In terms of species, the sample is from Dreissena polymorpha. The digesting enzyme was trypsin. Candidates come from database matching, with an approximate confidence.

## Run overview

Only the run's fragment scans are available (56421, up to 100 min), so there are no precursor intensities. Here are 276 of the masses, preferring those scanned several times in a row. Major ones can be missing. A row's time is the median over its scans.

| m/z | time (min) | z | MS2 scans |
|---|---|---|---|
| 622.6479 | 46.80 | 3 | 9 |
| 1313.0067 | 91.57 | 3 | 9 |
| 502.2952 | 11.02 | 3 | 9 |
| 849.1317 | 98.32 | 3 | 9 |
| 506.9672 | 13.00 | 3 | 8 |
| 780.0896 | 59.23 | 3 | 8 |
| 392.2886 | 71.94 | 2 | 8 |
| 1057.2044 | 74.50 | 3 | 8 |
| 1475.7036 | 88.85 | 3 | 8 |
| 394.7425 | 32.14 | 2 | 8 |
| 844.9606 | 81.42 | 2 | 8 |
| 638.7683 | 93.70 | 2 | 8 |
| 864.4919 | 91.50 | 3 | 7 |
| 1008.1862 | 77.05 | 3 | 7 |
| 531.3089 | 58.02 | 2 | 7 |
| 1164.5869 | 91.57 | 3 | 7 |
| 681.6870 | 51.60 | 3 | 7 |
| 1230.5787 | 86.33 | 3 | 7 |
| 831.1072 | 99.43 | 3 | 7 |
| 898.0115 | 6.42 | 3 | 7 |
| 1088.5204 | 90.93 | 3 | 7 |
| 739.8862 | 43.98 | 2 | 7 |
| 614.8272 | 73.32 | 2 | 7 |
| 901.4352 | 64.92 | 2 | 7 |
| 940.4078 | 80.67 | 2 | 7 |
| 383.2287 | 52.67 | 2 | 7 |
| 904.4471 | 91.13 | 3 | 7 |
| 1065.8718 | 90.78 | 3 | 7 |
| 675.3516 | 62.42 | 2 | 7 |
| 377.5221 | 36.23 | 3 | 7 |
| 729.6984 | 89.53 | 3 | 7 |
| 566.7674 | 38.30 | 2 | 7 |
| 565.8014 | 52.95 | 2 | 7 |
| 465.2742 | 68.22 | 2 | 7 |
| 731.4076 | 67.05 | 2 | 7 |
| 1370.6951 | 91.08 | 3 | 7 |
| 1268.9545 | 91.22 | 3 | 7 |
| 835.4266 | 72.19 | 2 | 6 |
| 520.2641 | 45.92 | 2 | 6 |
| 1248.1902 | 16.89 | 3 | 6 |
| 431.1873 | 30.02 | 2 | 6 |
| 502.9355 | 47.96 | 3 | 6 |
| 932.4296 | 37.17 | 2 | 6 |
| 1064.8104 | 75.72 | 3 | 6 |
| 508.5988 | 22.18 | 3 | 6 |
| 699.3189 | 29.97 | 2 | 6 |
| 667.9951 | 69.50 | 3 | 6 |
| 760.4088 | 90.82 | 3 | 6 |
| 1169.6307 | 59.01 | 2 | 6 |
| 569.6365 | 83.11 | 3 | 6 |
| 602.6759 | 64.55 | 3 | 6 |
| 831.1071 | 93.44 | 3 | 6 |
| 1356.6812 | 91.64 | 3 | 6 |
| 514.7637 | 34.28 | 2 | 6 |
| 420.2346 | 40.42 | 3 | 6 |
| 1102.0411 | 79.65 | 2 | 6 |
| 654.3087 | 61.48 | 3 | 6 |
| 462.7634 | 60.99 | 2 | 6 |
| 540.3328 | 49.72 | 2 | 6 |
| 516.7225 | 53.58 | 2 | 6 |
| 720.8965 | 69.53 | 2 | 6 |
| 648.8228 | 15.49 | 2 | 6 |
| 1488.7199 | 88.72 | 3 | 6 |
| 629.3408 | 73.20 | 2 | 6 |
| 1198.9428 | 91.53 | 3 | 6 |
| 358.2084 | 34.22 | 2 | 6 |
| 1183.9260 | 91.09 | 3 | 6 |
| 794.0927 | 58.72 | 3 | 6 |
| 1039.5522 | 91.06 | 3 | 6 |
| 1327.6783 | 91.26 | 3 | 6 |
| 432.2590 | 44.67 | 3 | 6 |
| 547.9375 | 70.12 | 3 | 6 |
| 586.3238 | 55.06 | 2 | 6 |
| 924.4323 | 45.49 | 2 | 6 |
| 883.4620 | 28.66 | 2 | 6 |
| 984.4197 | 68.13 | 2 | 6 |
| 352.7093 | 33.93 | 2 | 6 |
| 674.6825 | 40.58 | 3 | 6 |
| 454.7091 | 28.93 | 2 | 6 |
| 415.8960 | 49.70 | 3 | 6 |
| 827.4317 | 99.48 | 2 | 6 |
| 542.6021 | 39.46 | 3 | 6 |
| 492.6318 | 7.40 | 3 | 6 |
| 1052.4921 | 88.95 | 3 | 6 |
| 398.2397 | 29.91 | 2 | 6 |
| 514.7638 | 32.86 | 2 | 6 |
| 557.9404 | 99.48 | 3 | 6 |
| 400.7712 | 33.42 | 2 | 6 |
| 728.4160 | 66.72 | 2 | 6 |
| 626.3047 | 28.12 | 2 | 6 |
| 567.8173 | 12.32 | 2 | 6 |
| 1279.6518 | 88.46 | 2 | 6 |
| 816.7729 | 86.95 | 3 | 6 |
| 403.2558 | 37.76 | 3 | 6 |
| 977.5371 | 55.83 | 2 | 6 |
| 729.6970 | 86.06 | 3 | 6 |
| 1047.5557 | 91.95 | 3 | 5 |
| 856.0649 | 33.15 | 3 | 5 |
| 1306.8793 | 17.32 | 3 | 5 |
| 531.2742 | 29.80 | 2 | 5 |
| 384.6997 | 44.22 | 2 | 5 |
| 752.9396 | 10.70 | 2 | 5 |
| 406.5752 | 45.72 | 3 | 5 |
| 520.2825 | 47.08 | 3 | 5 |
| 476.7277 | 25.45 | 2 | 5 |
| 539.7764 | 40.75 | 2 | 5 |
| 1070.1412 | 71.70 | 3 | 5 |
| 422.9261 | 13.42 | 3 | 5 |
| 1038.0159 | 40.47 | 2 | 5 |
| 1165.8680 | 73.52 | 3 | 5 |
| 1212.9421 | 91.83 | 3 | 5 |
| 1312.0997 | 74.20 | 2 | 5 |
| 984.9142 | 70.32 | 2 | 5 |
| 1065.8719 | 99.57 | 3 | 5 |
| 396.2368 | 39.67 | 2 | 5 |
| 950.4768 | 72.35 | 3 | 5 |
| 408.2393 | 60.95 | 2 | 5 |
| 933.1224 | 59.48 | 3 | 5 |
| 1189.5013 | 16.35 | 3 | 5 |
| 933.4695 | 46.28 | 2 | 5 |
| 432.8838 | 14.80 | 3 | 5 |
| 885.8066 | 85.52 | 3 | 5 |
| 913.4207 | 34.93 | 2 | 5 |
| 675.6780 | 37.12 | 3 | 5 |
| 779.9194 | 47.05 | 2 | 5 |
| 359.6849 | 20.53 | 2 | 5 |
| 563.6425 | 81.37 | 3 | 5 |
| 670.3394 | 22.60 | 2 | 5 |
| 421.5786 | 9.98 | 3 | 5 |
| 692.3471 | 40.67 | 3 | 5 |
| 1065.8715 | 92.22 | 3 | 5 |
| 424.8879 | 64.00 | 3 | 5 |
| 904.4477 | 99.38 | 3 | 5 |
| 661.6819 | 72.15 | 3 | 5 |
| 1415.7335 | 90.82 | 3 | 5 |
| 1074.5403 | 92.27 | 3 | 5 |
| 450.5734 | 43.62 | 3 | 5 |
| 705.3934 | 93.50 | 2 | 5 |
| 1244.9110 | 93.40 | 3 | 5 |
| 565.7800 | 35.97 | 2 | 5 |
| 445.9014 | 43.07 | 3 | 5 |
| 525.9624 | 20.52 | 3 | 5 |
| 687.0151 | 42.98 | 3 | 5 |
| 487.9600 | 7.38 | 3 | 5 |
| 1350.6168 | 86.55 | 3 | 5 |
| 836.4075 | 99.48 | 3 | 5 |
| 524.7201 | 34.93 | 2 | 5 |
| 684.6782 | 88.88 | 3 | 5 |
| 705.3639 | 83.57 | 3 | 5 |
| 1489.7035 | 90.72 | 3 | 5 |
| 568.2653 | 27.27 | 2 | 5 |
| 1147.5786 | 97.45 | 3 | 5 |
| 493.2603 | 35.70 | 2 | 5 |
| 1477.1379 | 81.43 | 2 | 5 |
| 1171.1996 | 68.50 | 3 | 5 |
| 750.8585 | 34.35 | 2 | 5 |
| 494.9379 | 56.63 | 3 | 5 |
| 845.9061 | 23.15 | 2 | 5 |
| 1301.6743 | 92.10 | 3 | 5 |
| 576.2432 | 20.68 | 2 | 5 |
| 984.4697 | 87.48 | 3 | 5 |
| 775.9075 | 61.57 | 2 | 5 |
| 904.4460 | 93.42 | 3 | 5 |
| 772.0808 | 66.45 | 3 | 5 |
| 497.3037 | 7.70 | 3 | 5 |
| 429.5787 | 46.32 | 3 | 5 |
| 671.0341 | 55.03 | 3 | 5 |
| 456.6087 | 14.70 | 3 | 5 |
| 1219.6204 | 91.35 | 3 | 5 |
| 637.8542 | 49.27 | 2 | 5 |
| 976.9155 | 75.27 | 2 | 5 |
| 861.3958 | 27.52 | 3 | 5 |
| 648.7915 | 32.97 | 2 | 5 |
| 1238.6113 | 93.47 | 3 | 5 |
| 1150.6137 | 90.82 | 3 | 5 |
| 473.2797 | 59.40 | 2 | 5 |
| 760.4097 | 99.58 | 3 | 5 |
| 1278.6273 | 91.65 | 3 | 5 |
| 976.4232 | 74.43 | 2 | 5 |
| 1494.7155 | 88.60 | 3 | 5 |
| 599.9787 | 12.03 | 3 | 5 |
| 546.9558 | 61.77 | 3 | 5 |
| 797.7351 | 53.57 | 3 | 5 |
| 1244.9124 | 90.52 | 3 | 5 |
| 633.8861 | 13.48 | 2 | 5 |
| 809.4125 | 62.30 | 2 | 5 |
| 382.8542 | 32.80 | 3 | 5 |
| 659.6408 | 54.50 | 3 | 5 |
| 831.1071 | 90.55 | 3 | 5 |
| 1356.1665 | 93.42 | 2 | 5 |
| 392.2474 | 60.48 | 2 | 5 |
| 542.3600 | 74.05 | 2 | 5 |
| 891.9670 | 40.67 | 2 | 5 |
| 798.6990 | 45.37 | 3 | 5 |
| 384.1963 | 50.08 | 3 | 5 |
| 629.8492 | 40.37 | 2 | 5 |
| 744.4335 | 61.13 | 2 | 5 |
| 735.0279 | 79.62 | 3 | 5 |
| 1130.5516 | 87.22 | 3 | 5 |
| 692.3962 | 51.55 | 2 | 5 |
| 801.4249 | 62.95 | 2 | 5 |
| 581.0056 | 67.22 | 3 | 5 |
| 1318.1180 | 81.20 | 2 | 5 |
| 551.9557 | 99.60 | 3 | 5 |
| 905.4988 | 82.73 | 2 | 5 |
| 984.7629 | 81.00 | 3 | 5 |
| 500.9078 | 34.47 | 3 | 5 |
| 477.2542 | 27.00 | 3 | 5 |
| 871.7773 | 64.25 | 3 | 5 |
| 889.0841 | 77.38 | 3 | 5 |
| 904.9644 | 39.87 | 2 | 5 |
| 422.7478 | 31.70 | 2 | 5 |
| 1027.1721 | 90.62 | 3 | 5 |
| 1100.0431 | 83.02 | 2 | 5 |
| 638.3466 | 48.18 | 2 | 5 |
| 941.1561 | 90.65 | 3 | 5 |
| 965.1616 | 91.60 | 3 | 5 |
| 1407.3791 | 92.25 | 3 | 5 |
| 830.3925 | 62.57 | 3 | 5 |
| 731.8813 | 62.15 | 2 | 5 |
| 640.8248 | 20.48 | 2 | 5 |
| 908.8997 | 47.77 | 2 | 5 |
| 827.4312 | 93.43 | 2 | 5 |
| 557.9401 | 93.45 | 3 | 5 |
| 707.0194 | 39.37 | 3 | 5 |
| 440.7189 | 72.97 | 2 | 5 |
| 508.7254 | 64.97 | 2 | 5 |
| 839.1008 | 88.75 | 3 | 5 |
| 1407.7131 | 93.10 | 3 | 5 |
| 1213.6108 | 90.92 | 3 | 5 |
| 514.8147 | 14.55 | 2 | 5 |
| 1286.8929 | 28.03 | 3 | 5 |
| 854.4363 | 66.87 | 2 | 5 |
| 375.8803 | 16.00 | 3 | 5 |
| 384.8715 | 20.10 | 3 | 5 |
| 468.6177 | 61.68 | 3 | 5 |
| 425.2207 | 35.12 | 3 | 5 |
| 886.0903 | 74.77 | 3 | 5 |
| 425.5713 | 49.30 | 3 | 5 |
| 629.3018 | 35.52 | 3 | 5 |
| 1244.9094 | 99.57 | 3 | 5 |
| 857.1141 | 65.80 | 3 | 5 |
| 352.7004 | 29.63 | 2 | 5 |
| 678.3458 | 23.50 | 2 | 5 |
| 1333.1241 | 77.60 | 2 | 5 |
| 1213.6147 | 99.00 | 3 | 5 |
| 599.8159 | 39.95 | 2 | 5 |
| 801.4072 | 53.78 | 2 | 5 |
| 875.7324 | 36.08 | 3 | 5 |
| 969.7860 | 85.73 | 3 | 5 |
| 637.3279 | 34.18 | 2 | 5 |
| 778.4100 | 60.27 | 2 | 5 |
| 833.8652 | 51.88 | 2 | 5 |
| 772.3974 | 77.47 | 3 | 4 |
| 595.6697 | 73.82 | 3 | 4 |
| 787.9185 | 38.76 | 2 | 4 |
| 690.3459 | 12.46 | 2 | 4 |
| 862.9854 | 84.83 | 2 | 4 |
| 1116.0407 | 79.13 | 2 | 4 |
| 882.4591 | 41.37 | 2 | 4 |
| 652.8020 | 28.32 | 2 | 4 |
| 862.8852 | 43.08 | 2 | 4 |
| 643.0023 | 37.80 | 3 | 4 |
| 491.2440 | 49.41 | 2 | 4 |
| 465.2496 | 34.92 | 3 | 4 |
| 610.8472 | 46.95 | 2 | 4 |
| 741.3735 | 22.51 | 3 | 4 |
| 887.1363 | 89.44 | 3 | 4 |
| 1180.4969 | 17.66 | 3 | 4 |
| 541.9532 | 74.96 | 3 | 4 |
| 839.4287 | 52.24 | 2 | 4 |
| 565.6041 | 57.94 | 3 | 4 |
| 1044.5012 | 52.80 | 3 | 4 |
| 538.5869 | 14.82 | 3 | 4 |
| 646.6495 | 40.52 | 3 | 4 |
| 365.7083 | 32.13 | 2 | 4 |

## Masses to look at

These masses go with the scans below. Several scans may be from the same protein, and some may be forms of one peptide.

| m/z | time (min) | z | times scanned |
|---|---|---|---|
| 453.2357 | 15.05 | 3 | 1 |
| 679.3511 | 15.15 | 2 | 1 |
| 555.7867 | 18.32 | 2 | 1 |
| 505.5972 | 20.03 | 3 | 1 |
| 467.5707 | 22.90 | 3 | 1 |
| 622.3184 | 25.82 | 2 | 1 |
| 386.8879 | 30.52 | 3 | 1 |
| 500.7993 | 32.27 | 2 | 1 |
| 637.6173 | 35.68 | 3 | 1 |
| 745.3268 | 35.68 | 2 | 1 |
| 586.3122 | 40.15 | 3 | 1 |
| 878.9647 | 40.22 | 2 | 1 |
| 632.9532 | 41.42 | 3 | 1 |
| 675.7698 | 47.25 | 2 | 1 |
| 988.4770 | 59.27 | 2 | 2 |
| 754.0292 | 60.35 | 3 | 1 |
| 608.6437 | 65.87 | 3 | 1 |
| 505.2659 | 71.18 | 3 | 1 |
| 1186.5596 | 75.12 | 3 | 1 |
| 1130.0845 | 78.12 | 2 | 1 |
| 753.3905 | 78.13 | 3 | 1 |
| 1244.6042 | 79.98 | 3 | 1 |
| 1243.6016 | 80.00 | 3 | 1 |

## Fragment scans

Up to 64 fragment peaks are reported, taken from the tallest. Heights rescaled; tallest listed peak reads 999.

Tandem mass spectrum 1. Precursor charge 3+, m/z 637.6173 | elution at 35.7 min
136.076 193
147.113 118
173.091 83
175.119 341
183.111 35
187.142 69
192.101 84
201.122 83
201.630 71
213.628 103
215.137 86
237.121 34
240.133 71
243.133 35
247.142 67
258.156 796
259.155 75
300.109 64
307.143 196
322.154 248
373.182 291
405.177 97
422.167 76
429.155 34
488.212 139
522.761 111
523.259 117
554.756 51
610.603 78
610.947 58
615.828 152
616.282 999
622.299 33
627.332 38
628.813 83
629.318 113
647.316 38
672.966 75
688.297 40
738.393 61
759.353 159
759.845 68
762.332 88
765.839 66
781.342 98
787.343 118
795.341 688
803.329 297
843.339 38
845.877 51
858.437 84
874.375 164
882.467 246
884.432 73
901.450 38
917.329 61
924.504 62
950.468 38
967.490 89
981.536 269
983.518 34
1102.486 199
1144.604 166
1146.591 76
Candidate: C[Carbamidomethyl]RELEDALDSERDM[Oxidation]R (probable)
Ion assignments:
175.119,y1
258.156,y2-CH4SO
300.109,b2-NH3
322.154,y2
373.182,y3-CH4SO
405.177,y6++
429.155,b3-NH3
488.212,internal DSER
554.756,y9++
616.282,prec-CH4SO+++
688.297,b5
795.341,b13++
803.329,b6
874.375,b7
1102.486,b9

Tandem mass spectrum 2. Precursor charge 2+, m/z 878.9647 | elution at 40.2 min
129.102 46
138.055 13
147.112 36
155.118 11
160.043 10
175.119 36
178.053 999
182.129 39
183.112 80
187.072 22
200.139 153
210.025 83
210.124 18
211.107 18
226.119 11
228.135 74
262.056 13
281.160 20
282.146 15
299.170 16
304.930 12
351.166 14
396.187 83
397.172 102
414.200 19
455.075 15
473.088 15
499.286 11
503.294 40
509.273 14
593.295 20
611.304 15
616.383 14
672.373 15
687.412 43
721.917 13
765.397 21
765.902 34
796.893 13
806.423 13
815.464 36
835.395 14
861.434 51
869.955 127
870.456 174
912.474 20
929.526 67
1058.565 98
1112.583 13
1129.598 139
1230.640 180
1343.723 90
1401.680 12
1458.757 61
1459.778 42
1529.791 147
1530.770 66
Candidate: QVADLTAENQALRAEK (confident)
Ion assignments:
129.102,y1-H2O
147.112,y1
187.072,internal AD
200.139,a2
210.124,b2-H2O
211.107,b2-NH3
228.135,b2
281.160,b3-H2O
282.146,b3-NH3
299.170,b3
396.187,b4-H2O
397.172,b4-NH3
414.200,b4
503.294,y4
509.273,b5-H2O
611.304,b6-NH3
616.383,y5
672.373,y12++
687.412,y6
765.397,y14++
765.902,y14++ isotope
796.893,b15-H2O++
806.423,y15-NH3++
815.464,y7
869.955,prec-H2O++
870.456,prec-NH3++
912.474,y8-NH3
929.526,y8
1058.565,y9
1112.583,y10-NH3
1129.598,y10
1230.640,y11
1343.723,y12
1458.757,y13
1529.791,y14

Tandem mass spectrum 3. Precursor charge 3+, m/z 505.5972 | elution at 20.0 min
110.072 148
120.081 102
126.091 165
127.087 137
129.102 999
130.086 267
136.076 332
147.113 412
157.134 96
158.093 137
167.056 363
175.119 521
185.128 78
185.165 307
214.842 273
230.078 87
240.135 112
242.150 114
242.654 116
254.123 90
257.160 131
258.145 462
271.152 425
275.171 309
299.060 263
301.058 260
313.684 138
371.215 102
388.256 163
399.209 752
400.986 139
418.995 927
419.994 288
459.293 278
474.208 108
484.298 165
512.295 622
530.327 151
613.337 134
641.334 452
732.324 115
Candidate: NRQLENDNAALQK at M+1 (confident)
Ion assignments:
129.102,y1-H2O
130.086,y1-NH3
147.113,y1
157.134,internal AL-CO
185.128,internal AL
230.078,internal ND
242.150,internal QL
254.123,b2-NH3
257.160,y2-H2O
258.145,y2-NH3
271.152,b2
275.171,y2
371.215,a3
388.256,y3
399.209,b3
459.293,y4
484.298,a4
512.295,b4
530.327,y5
613.337,a5
641.334,b5

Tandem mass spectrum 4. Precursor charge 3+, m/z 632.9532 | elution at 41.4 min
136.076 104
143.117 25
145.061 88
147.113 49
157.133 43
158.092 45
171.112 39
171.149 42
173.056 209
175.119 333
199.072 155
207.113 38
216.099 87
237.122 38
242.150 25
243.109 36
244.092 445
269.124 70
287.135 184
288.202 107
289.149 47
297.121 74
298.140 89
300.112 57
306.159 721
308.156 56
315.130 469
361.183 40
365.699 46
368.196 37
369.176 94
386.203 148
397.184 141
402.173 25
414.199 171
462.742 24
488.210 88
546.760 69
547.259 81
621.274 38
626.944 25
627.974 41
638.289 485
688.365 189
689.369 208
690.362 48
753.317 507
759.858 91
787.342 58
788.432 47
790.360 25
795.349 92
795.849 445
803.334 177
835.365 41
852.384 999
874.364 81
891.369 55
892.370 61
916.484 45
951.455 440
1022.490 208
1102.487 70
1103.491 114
Candidate: C[Carbamidomethyl]RELEDALDSERDMR at M+2 (probable)
Ion assignments:
158.092,y1-NH3
175.119,y1
289.149,y4++
300.112,b2-NH3
306.159,y2
397.184,y6++
402.173,b6++
488.210,internal DSER
546.760,y9++
547.259,y9++ isotope
795.349,b13++
795.849,b13++ isotope
803.334,b6
874.364,b7
891.369,y7-NH3
892.370,y7-NH3 isotope
1102.487,b9
1103.491,b9 isotope

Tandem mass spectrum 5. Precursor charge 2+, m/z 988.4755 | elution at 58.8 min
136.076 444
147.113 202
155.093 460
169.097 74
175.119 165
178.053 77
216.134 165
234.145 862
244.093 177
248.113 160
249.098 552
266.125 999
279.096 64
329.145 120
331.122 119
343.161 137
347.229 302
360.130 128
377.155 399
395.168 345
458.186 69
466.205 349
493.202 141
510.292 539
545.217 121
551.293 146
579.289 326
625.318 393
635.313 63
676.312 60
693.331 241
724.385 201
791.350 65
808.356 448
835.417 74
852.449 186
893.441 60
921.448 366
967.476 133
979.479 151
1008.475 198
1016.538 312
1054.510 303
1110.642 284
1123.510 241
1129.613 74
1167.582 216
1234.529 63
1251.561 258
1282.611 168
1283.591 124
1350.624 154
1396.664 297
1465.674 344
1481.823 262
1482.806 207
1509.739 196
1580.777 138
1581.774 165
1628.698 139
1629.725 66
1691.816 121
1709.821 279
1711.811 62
Candidate: HQEALNDLSDQVDYLSK at M+1 (confident)
Ion assignments:
136.076,immonium Y
147.113,y1
216.134,y2-H2O
234.145,y2
244.093,internal DQ
248.113,b2-H2O
249.098,b2-NH3
266.125,b2
279.096,internal DY
329.145,internal QEA
331.122,internal SDQ
343.161,internal LND
347.229,y3
377.155,b3-H2O
395.168,b3
458.186,internal DQVD
466.205,b4
510.292,y4
551.293,a5
579.289,b5
625.318,y5
676.312,b6-NH3
693.331,b6
724.385,y6
808.356,b7
835.417,y7-NH3
852.449,y7
921.448,b8
967.476,y8
1008.475,b9
1054.510,y9
1123.510,b10
1167.582,y10
1234.529,b11-NH3
1251.561,b11
1282.611,y11
1350.624,b12
1396.664,y12
1465.674,b13
1509.739,y13
1580.777,y14
1581.774,y14 isotope
1628.698,b14
1691.816,y15-H2O
1709.821,y15

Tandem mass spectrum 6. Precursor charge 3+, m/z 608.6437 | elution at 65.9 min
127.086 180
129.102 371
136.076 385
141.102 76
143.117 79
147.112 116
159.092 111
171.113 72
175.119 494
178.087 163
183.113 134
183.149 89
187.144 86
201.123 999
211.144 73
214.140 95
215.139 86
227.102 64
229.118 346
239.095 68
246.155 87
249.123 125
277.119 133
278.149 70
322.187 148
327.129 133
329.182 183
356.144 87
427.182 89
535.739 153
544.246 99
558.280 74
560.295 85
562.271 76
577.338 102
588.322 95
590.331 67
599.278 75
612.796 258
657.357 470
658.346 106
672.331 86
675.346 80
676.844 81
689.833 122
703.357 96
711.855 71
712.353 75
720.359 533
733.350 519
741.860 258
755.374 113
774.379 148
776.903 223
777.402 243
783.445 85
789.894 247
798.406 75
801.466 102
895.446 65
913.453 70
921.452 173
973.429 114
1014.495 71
Candidate: no peptide assigned

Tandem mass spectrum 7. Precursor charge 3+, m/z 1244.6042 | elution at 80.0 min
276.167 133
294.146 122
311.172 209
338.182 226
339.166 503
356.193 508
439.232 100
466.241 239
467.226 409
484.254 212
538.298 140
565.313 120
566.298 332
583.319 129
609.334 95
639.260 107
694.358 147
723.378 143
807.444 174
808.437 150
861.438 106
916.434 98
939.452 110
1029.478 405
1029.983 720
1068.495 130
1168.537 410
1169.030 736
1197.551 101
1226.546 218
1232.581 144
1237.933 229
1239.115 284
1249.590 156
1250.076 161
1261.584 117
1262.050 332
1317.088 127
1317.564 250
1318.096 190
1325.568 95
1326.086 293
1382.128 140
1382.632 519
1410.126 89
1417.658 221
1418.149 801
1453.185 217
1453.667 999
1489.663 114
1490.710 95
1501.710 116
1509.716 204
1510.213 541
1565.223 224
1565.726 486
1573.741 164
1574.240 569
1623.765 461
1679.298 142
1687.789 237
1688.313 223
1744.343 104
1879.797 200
Candidate: QNLQVQLAALQADYDN[Deamidated]LNARYEEESENASLYR at M+2 (possible); else QNLQVQLAALQADYDNLN[Deamidated]ARYEEESENASLYR at M+2 (unlikely)
Ion assignments, assuming the first:
338.182,y2
339.166,b3-NH3
356.193,b3
466.241,b4-H2O
467.226,b4-NH3
484.254,b4
538.298,y4
565.313,b5-H2O
566.298,b5-NH3
583.319,b5
609.334,y5
694.358,b6-NH3
723.378,y6
807.444,b7-NH3
939.452,y8
1029.983,y17++
1068.495,y9
1169.030,y19++
1197.551,y10
1226.546,y20++
1237.933,prec-H2O+++
1262.050,y21++
1317.088,y22-H2O++
1317.564,y22-NH3++
1326.086,y22++
1382.632,y23++
1418.149,y24++
1453.667,y25++
1489.663,y12
1501.710,y26-NH3++
1510.213,y26++
1565.223,y27-H2O++
1565.726,y27-NH3++
1574.240,y27++
1623.765,y28++
1679.298,y29-NH3++
1687.789,y29++
1688.313,b30-NH3++
1744.343,y30++

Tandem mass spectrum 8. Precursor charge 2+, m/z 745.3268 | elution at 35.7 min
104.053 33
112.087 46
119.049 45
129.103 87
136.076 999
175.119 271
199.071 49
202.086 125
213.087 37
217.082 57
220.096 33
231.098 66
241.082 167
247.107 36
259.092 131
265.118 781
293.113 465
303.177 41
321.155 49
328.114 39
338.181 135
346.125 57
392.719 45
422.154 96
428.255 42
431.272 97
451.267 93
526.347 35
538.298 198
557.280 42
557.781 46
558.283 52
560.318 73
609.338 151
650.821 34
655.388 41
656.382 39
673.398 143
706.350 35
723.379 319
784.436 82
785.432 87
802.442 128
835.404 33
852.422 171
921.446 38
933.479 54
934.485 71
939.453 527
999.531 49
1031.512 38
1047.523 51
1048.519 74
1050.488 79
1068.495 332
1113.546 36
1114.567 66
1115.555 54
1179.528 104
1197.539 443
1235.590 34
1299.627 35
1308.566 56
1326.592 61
Candidate: YEEESENASLYR (confident)
Ion assignments:
112.087,immonium R-NH3
136.076,immonium Y
175.119,y1
199.071,internal ES-H2O
217.082,internal ES
231.098,internal EE-CO
241.082,internal EE-H2O
259.092,internal EE
265.118,a2
293.113,b2
321.155,y2-NH3
328.114,internal EES-H2O
338.181,y2
346.125,internal EES
422.154,b3
451.267,y3
538.298,y4
609.338,y5
706.350,y6-NH3
723.379,y6
852.422,y7
921.446,y8-H2O
939.453,y8
1050.488,y9-H2O
1068.495,y9
1179.528,y10-H2O
1197.539,y10
1308.566,y11-H2O
1326.592,y11

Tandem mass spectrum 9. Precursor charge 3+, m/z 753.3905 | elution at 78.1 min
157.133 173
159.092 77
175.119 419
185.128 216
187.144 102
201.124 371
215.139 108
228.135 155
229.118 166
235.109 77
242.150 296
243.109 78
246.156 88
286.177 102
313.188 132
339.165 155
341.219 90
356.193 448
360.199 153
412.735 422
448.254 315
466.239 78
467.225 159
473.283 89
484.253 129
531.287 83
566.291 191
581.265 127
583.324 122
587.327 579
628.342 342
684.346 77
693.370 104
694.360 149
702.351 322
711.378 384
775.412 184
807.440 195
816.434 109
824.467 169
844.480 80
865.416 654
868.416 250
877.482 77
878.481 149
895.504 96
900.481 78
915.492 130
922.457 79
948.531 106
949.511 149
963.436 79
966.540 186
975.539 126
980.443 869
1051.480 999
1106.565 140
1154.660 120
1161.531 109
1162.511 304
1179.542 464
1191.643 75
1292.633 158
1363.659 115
Candidate: QNLQVQLAALQADYDNLNAR (confident)
Ion assignments:
157.133,internal LA-CO
175.119,y1
185.128,internal LA
228.135,internal NL
242.150,internal LQ
243.109,b2
246.156,y2
313.188,internal QLA
339.165,b3-NH3
341.219,internal LQV
356.193,b3
360.199,y3
466.239,b4-H2O
467.225,b4-NH3
473.283,y4
484.253,b4
566.291,b5-NH3
581.265,y10-H2O++
583.324,b5
587.327,y5
684.346,y6-H2O
693.370,b6-H2O
702.351,y6
711.378,b6
807.440,b7-NH3
824.467,b7
865.416,y7
877.482,b8-H2O
878.481,b8-NH3
895.504,b8
948.531,b9-H2O
949.511,b9-NH3
966.540,b9
980.443,y8
1051.480,y9
1161.531,y10-H2O
1162.511,y10-NH3
1179.542,y10
1292.633,y11
1363.659,y12

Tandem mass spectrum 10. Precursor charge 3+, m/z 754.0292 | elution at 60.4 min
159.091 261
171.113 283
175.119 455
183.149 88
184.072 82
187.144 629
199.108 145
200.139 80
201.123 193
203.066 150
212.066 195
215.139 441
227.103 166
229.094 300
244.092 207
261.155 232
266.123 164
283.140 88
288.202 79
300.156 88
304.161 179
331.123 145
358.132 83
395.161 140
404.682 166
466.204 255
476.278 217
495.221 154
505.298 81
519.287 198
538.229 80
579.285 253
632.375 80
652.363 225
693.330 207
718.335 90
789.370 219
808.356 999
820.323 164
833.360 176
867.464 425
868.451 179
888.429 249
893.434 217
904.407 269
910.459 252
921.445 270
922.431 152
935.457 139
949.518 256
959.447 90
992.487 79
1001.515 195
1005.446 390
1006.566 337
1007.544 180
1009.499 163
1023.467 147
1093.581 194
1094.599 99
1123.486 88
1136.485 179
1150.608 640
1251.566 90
Candidate: HQEALNDLSDQVDYLSK[Carbamyl]NK (likely); else HQEALNDLSDQVDYLSKNK[Carbamyl] (unlikely)
Ion assignments, assuming the first:
261.155,y2
266.123,b2
331.123,internal SDQ
395.161,b3
404.682,b7++
466.204,b4
519.287,y4
579.285,b5
632.375,y5
693.330,b6
808.356,b7
893.434,y7-NH3
904.407,b8-NH3
910.459,y7
921.445,b8
992.487,y8-NH3
1123.486,b10
1251.566,b11

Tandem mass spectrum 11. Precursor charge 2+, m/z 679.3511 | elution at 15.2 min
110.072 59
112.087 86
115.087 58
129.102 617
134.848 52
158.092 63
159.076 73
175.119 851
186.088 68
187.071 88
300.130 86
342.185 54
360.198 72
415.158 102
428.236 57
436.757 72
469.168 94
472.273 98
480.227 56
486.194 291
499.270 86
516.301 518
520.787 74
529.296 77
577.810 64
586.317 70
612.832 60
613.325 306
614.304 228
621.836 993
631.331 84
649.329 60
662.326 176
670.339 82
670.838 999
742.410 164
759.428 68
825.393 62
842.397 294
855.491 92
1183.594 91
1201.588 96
Candidate: DANNALKDANRR (confident)
Ion assignments:
112.087,immonium R-NH3
158.092,y1-NH3
159.076,a2
175.119,y1
186.088,internal AN
187.071,b2
300.130,internal ANN
415.158,b4
428.236,y3-NH3
436.757,y7++
469.168,b5-NH3
472.273,y8++
486.194,b5
499.270,y4-NH3
516.301,y4
520.787,y9-NH3++
529.296,y9++
577.810,y10-NH3++
586.317,y10++
612.832,y11-H2O++
613.325,y5-H2O
614.304,y5-NH3
621.836,y11++
631.331,y5
670.339,prec-H2O++
670.838,prec-NH3++
759.428,y6
842.397,b8
855.491,y7-NH3
1183.594,b11

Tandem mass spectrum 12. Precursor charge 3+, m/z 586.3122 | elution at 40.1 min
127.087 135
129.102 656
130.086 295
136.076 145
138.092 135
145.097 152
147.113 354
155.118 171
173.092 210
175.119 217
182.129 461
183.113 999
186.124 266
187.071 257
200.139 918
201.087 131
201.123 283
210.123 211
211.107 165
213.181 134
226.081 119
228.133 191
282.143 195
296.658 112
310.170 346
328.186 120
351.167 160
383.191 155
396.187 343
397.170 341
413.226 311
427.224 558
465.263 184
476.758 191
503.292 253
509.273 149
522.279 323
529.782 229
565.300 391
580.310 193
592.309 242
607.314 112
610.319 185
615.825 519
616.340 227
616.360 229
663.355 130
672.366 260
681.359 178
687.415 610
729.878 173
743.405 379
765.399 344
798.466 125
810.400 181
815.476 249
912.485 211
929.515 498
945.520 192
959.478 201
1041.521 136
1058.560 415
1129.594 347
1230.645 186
The same neutral mass as scan 2, in a different charge state and at about the same time. Shared peaks include that scan's y6, y7, y8, y9, y10, y11, y12++ and y14++.
Candidate: QVADLTAENQALRAEK (confident)
Ion assignments:
129.102,y1-H2O
130.086,y1-NH3
145.097,internal TA-CO
147.113,y1
173.092,internal TA
187.071,internal AD
200.139,a2
201.087,internal AE
210.123,b2-H2O
211.107,b2-NH3
228.133,b2
282.143,b3-NH3
396.187,b4-H2O
397.170,b4-NH3
465.263,y8++
503.292,y4
509.273,b5-H2O
529.782,y9++
565.300,y10++
580.310,prec-H2O+++
607.314,y11-NH3++
610.319,b6-H2O
615.825,y11++
663.355,y12-H2O++
672.366,y12++
681.359,b7-H2O
687.415,y6
729.878,y13++
765.399,y14++
810.400,b8-H2O
815.476,y7
912.485,y8-NH3
929.515,y8
1041.521,y9-NH3
1058.560,y9
1129.594,y10
1230.645,y11

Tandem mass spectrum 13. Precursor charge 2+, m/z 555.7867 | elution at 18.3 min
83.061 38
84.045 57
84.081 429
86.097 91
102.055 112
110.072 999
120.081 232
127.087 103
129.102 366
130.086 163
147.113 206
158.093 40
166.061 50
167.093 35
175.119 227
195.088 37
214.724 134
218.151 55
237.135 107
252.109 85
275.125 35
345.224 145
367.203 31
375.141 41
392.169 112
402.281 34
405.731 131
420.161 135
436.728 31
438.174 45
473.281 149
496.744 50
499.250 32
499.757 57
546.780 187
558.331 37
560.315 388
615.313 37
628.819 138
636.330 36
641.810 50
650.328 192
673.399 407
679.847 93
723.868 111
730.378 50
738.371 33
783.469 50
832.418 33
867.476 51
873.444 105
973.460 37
Candidate: ENGHLSGQLR (probable)
Ion assignments:
84.045,immonium E-H2O
86.097,immonium L/I
102.055,a1
110.072,immonium H
158.093,y1-NH3
167.093,internal GH-CO
175.119,y1
195.088,internal GH
405.731,y7++
420.161,b4-H2O
438.174,b4
473.281,y4
546.780,prec-H2O++
560.315,y5
673.399,y6
867.476,y8

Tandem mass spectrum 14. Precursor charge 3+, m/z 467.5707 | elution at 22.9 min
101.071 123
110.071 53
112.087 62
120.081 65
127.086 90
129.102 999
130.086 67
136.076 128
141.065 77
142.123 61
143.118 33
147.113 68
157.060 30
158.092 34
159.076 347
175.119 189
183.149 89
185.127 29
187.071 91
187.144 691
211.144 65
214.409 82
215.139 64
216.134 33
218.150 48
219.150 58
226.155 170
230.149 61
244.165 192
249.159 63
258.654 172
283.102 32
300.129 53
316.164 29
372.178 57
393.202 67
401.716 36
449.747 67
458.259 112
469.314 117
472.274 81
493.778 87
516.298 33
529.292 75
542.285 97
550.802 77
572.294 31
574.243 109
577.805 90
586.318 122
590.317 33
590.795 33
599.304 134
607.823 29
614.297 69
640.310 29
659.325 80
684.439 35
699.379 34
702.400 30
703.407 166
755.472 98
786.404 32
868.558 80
Against scan 11, this peptide measures about 43.00 Da heavier. The peaks in common include scan 11's b2, y1 and y4. Shifted by that mass, divided by the ion's charge: that scan's y7++ to 458.259, y8++ to 493.778, y9++ to 550.802, y10++ to 607.823.
Candidate: DANNALK[Carbamyl]DANRR (probable)
Ion assignments:
112.087,immonium R-NH3
158.092,y1-NH3
159.076,a2
175.119,y1
187.071,b2
258.654,y4++
283.102,b3-H2O
300.129,internal ANN
316.164,y5++
393.202,y6-NH3++
401.716,y6++
449.747,y7-NH3++
458.259,y7++
493.778,y8++
516.298,y4
542.285,y9-NH3++
550.802,y9++
599.304,y10-NH3++
607.823,y10++
614.297,y5-NH3

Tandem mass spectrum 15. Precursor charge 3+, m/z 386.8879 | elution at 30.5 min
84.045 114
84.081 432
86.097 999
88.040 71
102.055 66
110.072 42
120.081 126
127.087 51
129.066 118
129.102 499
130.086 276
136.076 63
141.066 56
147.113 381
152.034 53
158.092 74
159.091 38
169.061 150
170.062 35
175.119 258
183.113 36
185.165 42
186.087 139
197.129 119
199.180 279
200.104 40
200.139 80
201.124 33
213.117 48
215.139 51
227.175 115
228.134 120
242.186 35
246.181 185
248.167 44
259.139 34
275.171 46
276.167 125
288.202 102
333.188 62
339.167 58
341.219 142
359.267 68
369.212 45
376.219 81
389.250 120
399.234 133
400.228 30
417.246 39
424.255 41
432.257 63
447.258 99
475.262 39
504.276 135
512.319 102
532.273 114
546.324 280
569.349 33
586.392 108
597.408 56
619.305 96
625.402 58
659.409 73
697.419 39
Candidate: LKAQVDDLTR (confident)
Ion assignments:
84.045,immonium Q-NH3
84.081,immonium K-NH3
86.097,immonium L/I
88.040,immonium D
158.092,y1-NH3
175.119,y1
242.186,b2
259.139,y2-NH3
276.167,y2
389.250,y3
424.255,b4-NH3
504.276,y4
619.305,y5

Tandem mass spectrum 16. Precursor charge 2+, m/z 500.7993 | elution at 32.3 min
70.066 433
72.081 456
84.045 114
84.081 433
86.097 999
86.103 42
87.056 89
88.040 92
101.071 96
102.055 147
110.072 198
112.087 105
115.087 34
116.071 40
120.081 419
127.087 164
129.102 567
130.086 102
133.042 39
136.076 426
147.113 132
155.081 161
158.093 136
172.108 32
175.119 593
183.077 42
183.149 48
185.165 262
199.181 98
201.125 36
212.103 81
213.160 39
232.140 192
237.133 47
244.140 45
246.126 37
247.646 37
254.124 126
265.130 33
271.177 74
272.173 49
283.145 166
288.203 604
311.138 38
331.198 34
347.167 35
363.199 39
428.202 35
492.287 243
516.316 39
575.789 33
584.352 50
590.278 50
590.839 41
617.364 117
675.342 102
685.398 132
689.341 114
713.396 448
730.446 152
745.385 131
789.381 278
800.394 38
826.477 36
Candidate: NRLTVELR (probable)
Ion assignments:
72.081,immonium V
84.045,immonium E-H2O
86.097,immonium L/I
87.056,a1
102.055,immonium E
112.087,immonium R-NH3
158.093,y1-NH3
175.119,y1
201.125,internal TV
254.124,b2-NH3
271.177,y2-NH3
288.203,y2
492.287,prec-NH3++
516.316,y4
584.352,b5
617.364,y5
685.398,a6
713.396,b6
730.446,y6
826.477,b7

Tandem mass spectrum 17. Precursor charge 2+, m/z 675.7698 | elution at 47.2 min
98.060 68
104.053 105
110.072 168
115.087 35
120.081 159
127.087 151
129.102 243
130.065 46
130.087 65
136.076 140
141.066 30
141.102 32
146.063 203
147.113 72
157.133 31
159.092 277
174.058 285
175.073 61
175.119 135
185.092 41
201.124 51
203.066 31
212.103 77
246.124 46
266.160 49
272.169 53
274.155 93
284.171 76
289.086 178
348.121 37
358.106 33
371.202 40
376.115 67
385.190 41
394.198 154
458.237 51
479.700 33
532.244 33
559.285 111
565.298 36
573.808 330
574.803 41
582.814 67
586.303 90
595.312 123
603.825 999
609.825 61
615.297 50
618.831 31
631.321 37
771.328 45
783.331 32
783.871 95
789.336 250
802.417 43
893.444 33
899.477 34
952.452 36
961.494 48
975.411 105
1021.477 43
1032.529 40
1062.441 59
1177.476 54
Candidate: [Acetyl]-MDSWDDTSSHK (confident)
Ion assignments:
104.053,immonium M
110.072,immonium H
129.102,y1-H2O
130.087,y1-NH3
146.063,a1
147.113,y1
159.092,immonium W
174.058,b1
266.160,y2-H2O
284.171,y2
289.086,b2
348.121,a3
358.106,b3-H2O
371.202,y3
376.115,b3
458.237,y4
479.700,y8-NH3++
559.285,y5
771.328,y7-H2O
789.336,y7
975.411,y8
1062.441,y9
1177.476,y10

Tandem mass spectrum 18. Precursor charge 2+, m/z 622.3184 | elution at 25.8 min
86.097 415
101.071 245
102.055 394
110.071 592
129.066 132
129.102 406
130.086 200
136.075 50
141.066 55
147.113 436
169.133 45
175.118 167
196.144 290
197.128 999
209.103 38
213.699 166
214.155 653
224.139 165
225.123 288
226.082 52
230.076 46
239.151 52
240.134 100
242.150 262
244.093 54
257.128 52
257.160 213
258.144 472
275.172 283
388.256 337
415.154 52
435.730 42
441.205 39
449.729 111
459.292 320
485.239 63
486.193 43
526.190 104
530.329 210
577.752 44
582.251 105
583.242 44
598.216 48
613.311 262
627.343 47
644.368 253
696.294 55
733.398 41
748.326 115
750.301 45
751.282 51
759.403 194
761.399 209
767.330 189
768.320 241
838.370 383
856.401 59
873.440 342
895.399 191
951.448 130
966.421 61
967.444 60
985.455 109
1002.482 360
Candidate: QLENDNAALQK (confident)
Ion assignments:
86.097,immonium L/I
101.071,a1
102.055,immonium E
129.102,y1-H2O
130.086,y1-NH3
147.113,y1
214.155,a2
224.139,b2-H2O
225.123,b2-NH3
226.082,internal EN-H2O
230.076,internal ND
242.150,b2
244.093,internal EN
257.160,y2-H2O
258.144,y2-NH3
275.172,y2
388.256,y3
415.154,internal NDNA
459.292,y4
485.239,b4
530.329,y5
582.251,b5-H2O
583.242,b5-NH3
613.311,prec-H2O++
627.343,y6-NH3
644.368,y6
696.294,b6-H2O
759.403,y7
767.330,b7-H2O
768.320,b7-NH3
838.370,b8-H2O
873.440,y8
951.448,b9-H2O
985.455,y9-NH3
1002.482,y9

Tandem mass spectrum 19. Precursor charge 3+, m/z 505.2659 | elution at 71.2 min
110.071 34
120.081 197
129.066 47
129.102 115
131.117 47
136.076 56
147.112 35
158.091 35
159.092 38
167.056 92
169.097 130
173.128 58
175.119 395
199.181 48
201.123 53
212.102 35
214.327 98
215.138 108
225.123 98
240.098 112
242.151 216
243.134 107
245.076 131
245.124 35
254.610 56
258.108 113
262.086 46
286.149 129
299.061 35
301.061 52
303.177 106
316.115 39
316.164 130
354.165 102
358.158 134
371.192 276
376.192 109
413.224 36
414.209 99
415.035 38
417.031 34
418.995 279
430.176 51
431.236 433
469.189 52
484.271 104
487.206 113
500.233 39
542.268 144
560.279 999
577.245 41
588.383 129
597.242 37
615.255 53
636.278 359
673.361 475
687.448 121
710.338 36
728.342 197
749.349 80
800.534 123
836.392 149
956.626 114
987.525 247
Candidate: IQELEDLLEQQR (confident)
Ion assignments:
158.091,y1-NH3
175.119,y1
215.138,internal EL-CO
225.123,b2-NH3
240.098,internal QE-H2O
242.151,b2
243.134,internal EL
245.076,internal ED
258.108,internal QE
286.149,y2-NH3
303.177,y2
354.165,b3-NH3
358.158,internal LED
371.192,b3
413.224,y3-H2O
414.209,y3-NH3
431.236,y3
484.271,b4
487.206,internal ELED
500.233,internal QELE
542.268,y4-H2O
560.279,y4
673.361,y5
710.338,b6-H2O
728.342,b6

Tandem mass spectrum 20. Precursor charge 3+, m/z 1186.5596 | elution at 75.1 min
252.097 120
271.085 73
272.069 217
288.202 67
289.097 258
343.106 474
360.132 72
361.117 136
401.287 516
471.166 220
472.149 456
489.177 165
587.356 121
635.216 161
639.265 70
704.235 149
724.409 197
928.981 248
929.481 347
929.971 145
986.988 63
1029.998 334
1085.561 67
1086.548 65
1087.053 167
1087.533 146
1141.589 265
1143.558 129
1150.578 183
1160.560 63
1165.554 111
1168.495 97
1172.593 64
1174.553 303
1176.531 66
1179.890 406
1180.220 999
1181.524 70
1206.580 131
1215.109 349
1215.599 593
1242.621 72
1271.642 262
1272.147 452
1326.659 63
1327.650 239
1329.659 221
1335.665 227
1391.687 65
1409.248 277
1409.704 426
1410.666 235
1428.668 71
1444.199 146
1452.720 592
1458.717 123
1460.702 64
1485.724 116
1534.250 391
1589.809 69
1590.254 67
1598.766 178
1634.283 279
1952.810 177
Candidate: QC[Carbamidomethyl]AEYSFQIEQLSDRLEESTGSSSVHADLIR at M+2 (confident)
Ion assignments:
271.085,b2-H2O
272.069,b2-NH3
288.202,y2
289.097,b2
343.106,b3-NH3
360.132,b3
361.117,internal C[Carbamidomethyl]AE
401.287,y3
471.166,b4-H2O
472.149,b4-NH3
489.177,b4
587.356,y5
635.216,b5-NH3
724.409,y6
928.981,y17++
929.481,y17++ isotope
1029.998,y19++
1086.548,y20++
1087.053,y20++ isotope
1141.589,y11
1150.578,y21++
1179.890,prec-H2O+++
1180.220,prec-NH3+++
1206.580,y22-NH3++
1215.109,y22++
1242.621,y12
1271.642,y23++
1272.147,y23++ isotope
1326.659,y24-H2O++
1329.659,y13
1335.665,y24++
1444.199,y26-NH3++
1452.720,y26++
1458.717,y14
1534.250,y27++
1590.254,y28-NH3++
1598.766,y28++
1634.283,y29++

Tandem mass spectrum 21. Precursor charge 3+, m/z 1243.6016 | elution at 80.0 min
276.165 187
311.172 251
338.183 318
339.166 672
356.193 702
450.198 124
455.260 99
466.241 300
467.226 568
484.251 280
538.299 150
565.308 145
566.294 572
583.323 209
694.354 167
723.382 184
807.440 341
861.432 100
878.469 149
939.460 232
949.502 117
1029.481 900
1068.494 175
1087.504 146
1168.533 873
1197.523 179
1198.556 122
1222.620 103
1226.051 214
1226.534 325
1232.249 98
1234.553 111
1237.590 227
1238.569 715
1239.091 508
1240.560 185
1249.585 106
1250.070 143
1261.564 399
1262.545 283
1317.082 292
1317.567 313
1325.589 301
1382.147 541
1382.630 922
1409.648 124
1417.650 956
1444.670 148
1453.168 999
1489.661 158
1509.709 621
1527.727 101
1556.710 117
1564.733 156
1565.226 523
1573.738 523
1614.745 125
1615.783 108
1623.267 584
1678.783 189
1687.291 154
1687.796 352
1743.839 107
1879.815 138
Compared with scan 9, the neutral mass is about 1470.63 Da heavier. Shared peaks include that scan's b3, b4 and b5.
Candidate: QNLQVQLAALQADYDNLNARYEEESENASLYR (confident)
Ion assignments:
338.183,y2
339.166,b3-NH3
356.193,b3
455.260,internal NLQV
466.241,b4-H2O
467.226,b4-NH3
484.251,b4
538.299,y4
565.308,b5-H2O
566.294,b5-NH3
583.323,b5
694.354,b6-NH3
723.382,y6
807.440,b7-NH3
878.469,b8-NH3
939.460,y8
949.502,b9-NH3
1029.481,y17++
1068.494,y9
1168.533,y19++
1197.523,y10
1226.051,y20++
1237.590,prec-H2O+++
1261.564,y21++
1317.082,y22-NH3++
1325.589,y22++
1382.147,y23++
1417.650,y24++
1444.670,y25-NH3++
1453.168,y25++
1489.661,y12
1509.709,y26++
1564.733,y27-H2O++
1565.226,y27-NH3++
1573.738,y27++
1614.745,y28-NH3++
1623.267,y28++
1678.783,y29-NH3++
1687.291,y29++
1687.796,b30-NH3++
1743.839,y30++

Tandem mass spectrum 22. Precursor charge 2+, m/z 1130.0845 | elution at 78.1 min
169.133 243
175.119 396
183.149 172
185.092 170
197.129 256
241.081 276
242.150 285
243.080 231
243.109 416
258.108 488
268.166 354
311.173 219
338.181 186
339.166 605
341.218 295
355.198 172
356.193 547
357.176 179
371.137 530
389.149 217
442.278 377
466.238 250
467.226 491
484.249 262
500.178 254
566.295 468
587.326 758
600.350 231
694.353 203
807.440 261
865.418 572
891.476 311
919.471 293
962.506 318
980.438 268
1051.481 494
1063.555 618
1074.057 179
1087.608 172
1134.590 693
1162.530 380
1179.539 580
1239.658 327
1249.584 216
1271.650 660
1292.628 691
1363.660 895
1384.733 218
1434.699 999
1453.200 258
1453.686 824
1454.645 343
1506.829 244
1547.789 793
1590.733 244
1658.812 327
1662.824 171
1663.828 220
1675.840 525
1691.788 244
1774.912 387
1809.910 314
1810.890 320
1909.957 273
Candidate: QNLQVQLAALQADYDNLNAR at M+1 (confident)
Ion assignments:
175.119,y1
242.150,internal LQ
243.109,b2
338.181,b3-H2O
339.166,b3-NH3
341.218,internal LQV
356.193,b3
466.238,b4-H2O
467.226,b4-NH3
484.249,b4
566.295,b5-NH3
587.326,y5
694.353,b6-NH3
807.440,b7-NH3
865.418,y7
980.438,y8
1051.481,y9
1179.539,y10
1292.628,y11
1363.660,y12
1434.699,y13
1547.789,y14
1658.812,y15-NH3
1675.840,y15
1774.912,y16

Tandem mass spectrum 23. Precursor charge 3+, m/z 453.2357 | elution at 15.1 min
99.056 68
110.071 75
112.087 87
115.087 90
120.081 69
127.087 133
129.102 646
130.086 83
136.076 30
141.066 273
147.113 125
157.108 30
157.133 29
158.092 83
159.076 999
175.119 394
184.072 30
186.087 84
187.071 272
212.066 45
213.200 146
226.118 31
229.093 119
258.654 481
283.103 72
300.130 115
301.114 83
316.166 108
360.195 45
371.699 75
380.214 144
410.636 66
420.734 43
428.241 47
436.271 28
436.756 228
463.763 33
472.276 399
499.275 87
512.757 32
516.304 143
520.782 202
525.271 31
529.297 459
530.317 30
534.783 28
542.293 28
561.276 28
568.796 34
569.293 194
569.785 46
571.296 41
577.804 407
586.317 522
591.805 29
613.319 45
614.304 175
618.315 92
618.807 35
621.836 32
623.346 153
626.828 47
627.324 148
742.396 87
The same neutral mass as scan 11, in a different charge state and at about the same time. Recurring here: scan 11's b2, y1, y4, y7++, y8++, y9++, y10++ and y11++.
Candidate: DANNALKDANRR (confident)
Ion assignments:
112.087,immonium R-NH3
157.108,y1-H2O
158.092,y1-NH3
159.076,a2
175.119,y1
186.087,internal AN
187.071,b2
229.093,internal NN
258.654,y4++
283.103,b3-H2O
300.130,internal ANN
301.114,b3
316.166,y5++
371.699,y6-NH3++
380.214,y6++
436.756,y7++
463.763,y8-NH3++
472.276,y8++
499.275,y4-NH3
516.304,y4
520.782,y9-NH3++
529.297,y9++
577.804,y10-NH3++
586.317,y10++
613.319,y5-H2O
614.304,y5-NH3
621.836,y11++
742.396,y6-NH3

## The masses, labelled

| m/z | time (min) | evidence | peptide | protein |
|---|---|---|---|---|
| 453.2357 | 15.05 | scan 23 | DANNALKDANRR | Paramyosin (A0A9D4QQI0) |
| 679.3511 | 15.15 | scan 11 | DANNALKDANRR | Paramyosin (A0A9D4QQI0) |
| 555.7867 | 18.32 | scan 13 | ENGHLSGQLR | Paramyosin (A0A9D4QQI0) |
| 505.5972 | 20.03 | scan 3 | NRQLENDNAALQK at M+1 | Paramyosin (A0A9D4QQI0) |
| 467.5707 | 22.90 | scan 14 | DANNALK[Carbamyl]DANRR | Paramyosin (A0A9D4QQI0) |
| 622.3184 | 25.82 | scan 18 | QLENDNAALQK | Paramyosin (A0A9D4QQI0) |
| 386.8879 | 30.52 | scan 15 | LKAQVDDLTR | Paramyosin (A0A9D4QQI0) |
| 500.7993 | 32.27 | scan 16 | NRLTVELR | Paramyosin (A0A9D4QQI0) |
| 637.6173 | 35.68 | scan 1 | C[Carbamidomethyl]RELEDALDSERDM[Oxidation]R | Paramyosin (A0A9D4QQI0) |
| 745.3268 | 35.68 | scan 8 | YEEESENASLYR | Paramyosin (A0A9D4QQI0) |
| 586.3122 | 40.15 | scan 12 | QVADLTAENQALRAEK | Paramyosin (A0A9D4QQI0) |
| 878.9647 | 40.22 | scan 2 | QVADLTAENQALRAEK | Paramyosin (A0A9D4QQI0) |
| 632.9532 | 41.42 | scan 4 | C[Carbamidomethyl]RELEDALDSERDMR at M+2 | Paramyosin (A0A9D4QQI0) |
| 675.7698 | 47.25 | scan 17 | [Acetyl]-MDSWDDTSSHK | Paramyosin (A0A9D4QQI0) |
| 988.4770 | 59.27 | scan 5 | HQEALNDLSDQVDYLSK at M+1 | Paramyosin (A0A9D4QQI0) |
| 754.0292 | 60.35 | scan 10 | HQEALNDLSDQVDYLSK[Carbamyl]NK (site uncertain) | Paramyosin (A0A9D4QQI0) |
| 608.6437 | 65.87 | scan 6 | unknown | - |
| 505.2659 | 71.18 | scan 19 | IQELEDLLEQQR | Paramyosin (A0A9D4QQI0) |
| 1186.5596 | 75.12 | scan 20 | QC[Carbamidomethyl]AEYSFQIEQLSDRLEESTGSSSVHADLIR at M+2 | Paramyosin (A0A9D4QQI0) |
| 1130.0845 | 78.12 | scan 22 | QNLQVQLAALQADYDNLNAR at M+1 | Paramyosin (A0A9D4QQI0) |
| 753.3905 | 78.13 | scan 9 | QNLQVQLAALQADYDNLNAR | Paramyosin (A0A9D4QQI0) |
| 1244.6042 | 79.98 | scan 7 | QNLQVQLAALQADYDN[Deamidated]LNARYEEESENASLYR at M+2 (uncertain) | Paramyosin (A0A9D4QQI0) |
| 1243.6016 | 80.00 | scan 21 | QNLQVQLAALQADYDNLNARYEEESENASLYR | Paramyosin (A0A9D4QQI0) |

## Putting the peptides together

- Scans 1, 2, 3, 4, 5, 7, 8, 9, 10, 11, 12, 13, 14, 15, 16, 17, 18, 19, 20, 21, 22 and 23: 16 peptides of Paramyosin (DPMN_112278, A0A9D4QQI0). These scans cover residues 1-11, 37-51, 57-87, 118-136, 181-190, 249-280, 319-330, 341-348, 368-396 and 423-444 of its 868 residues.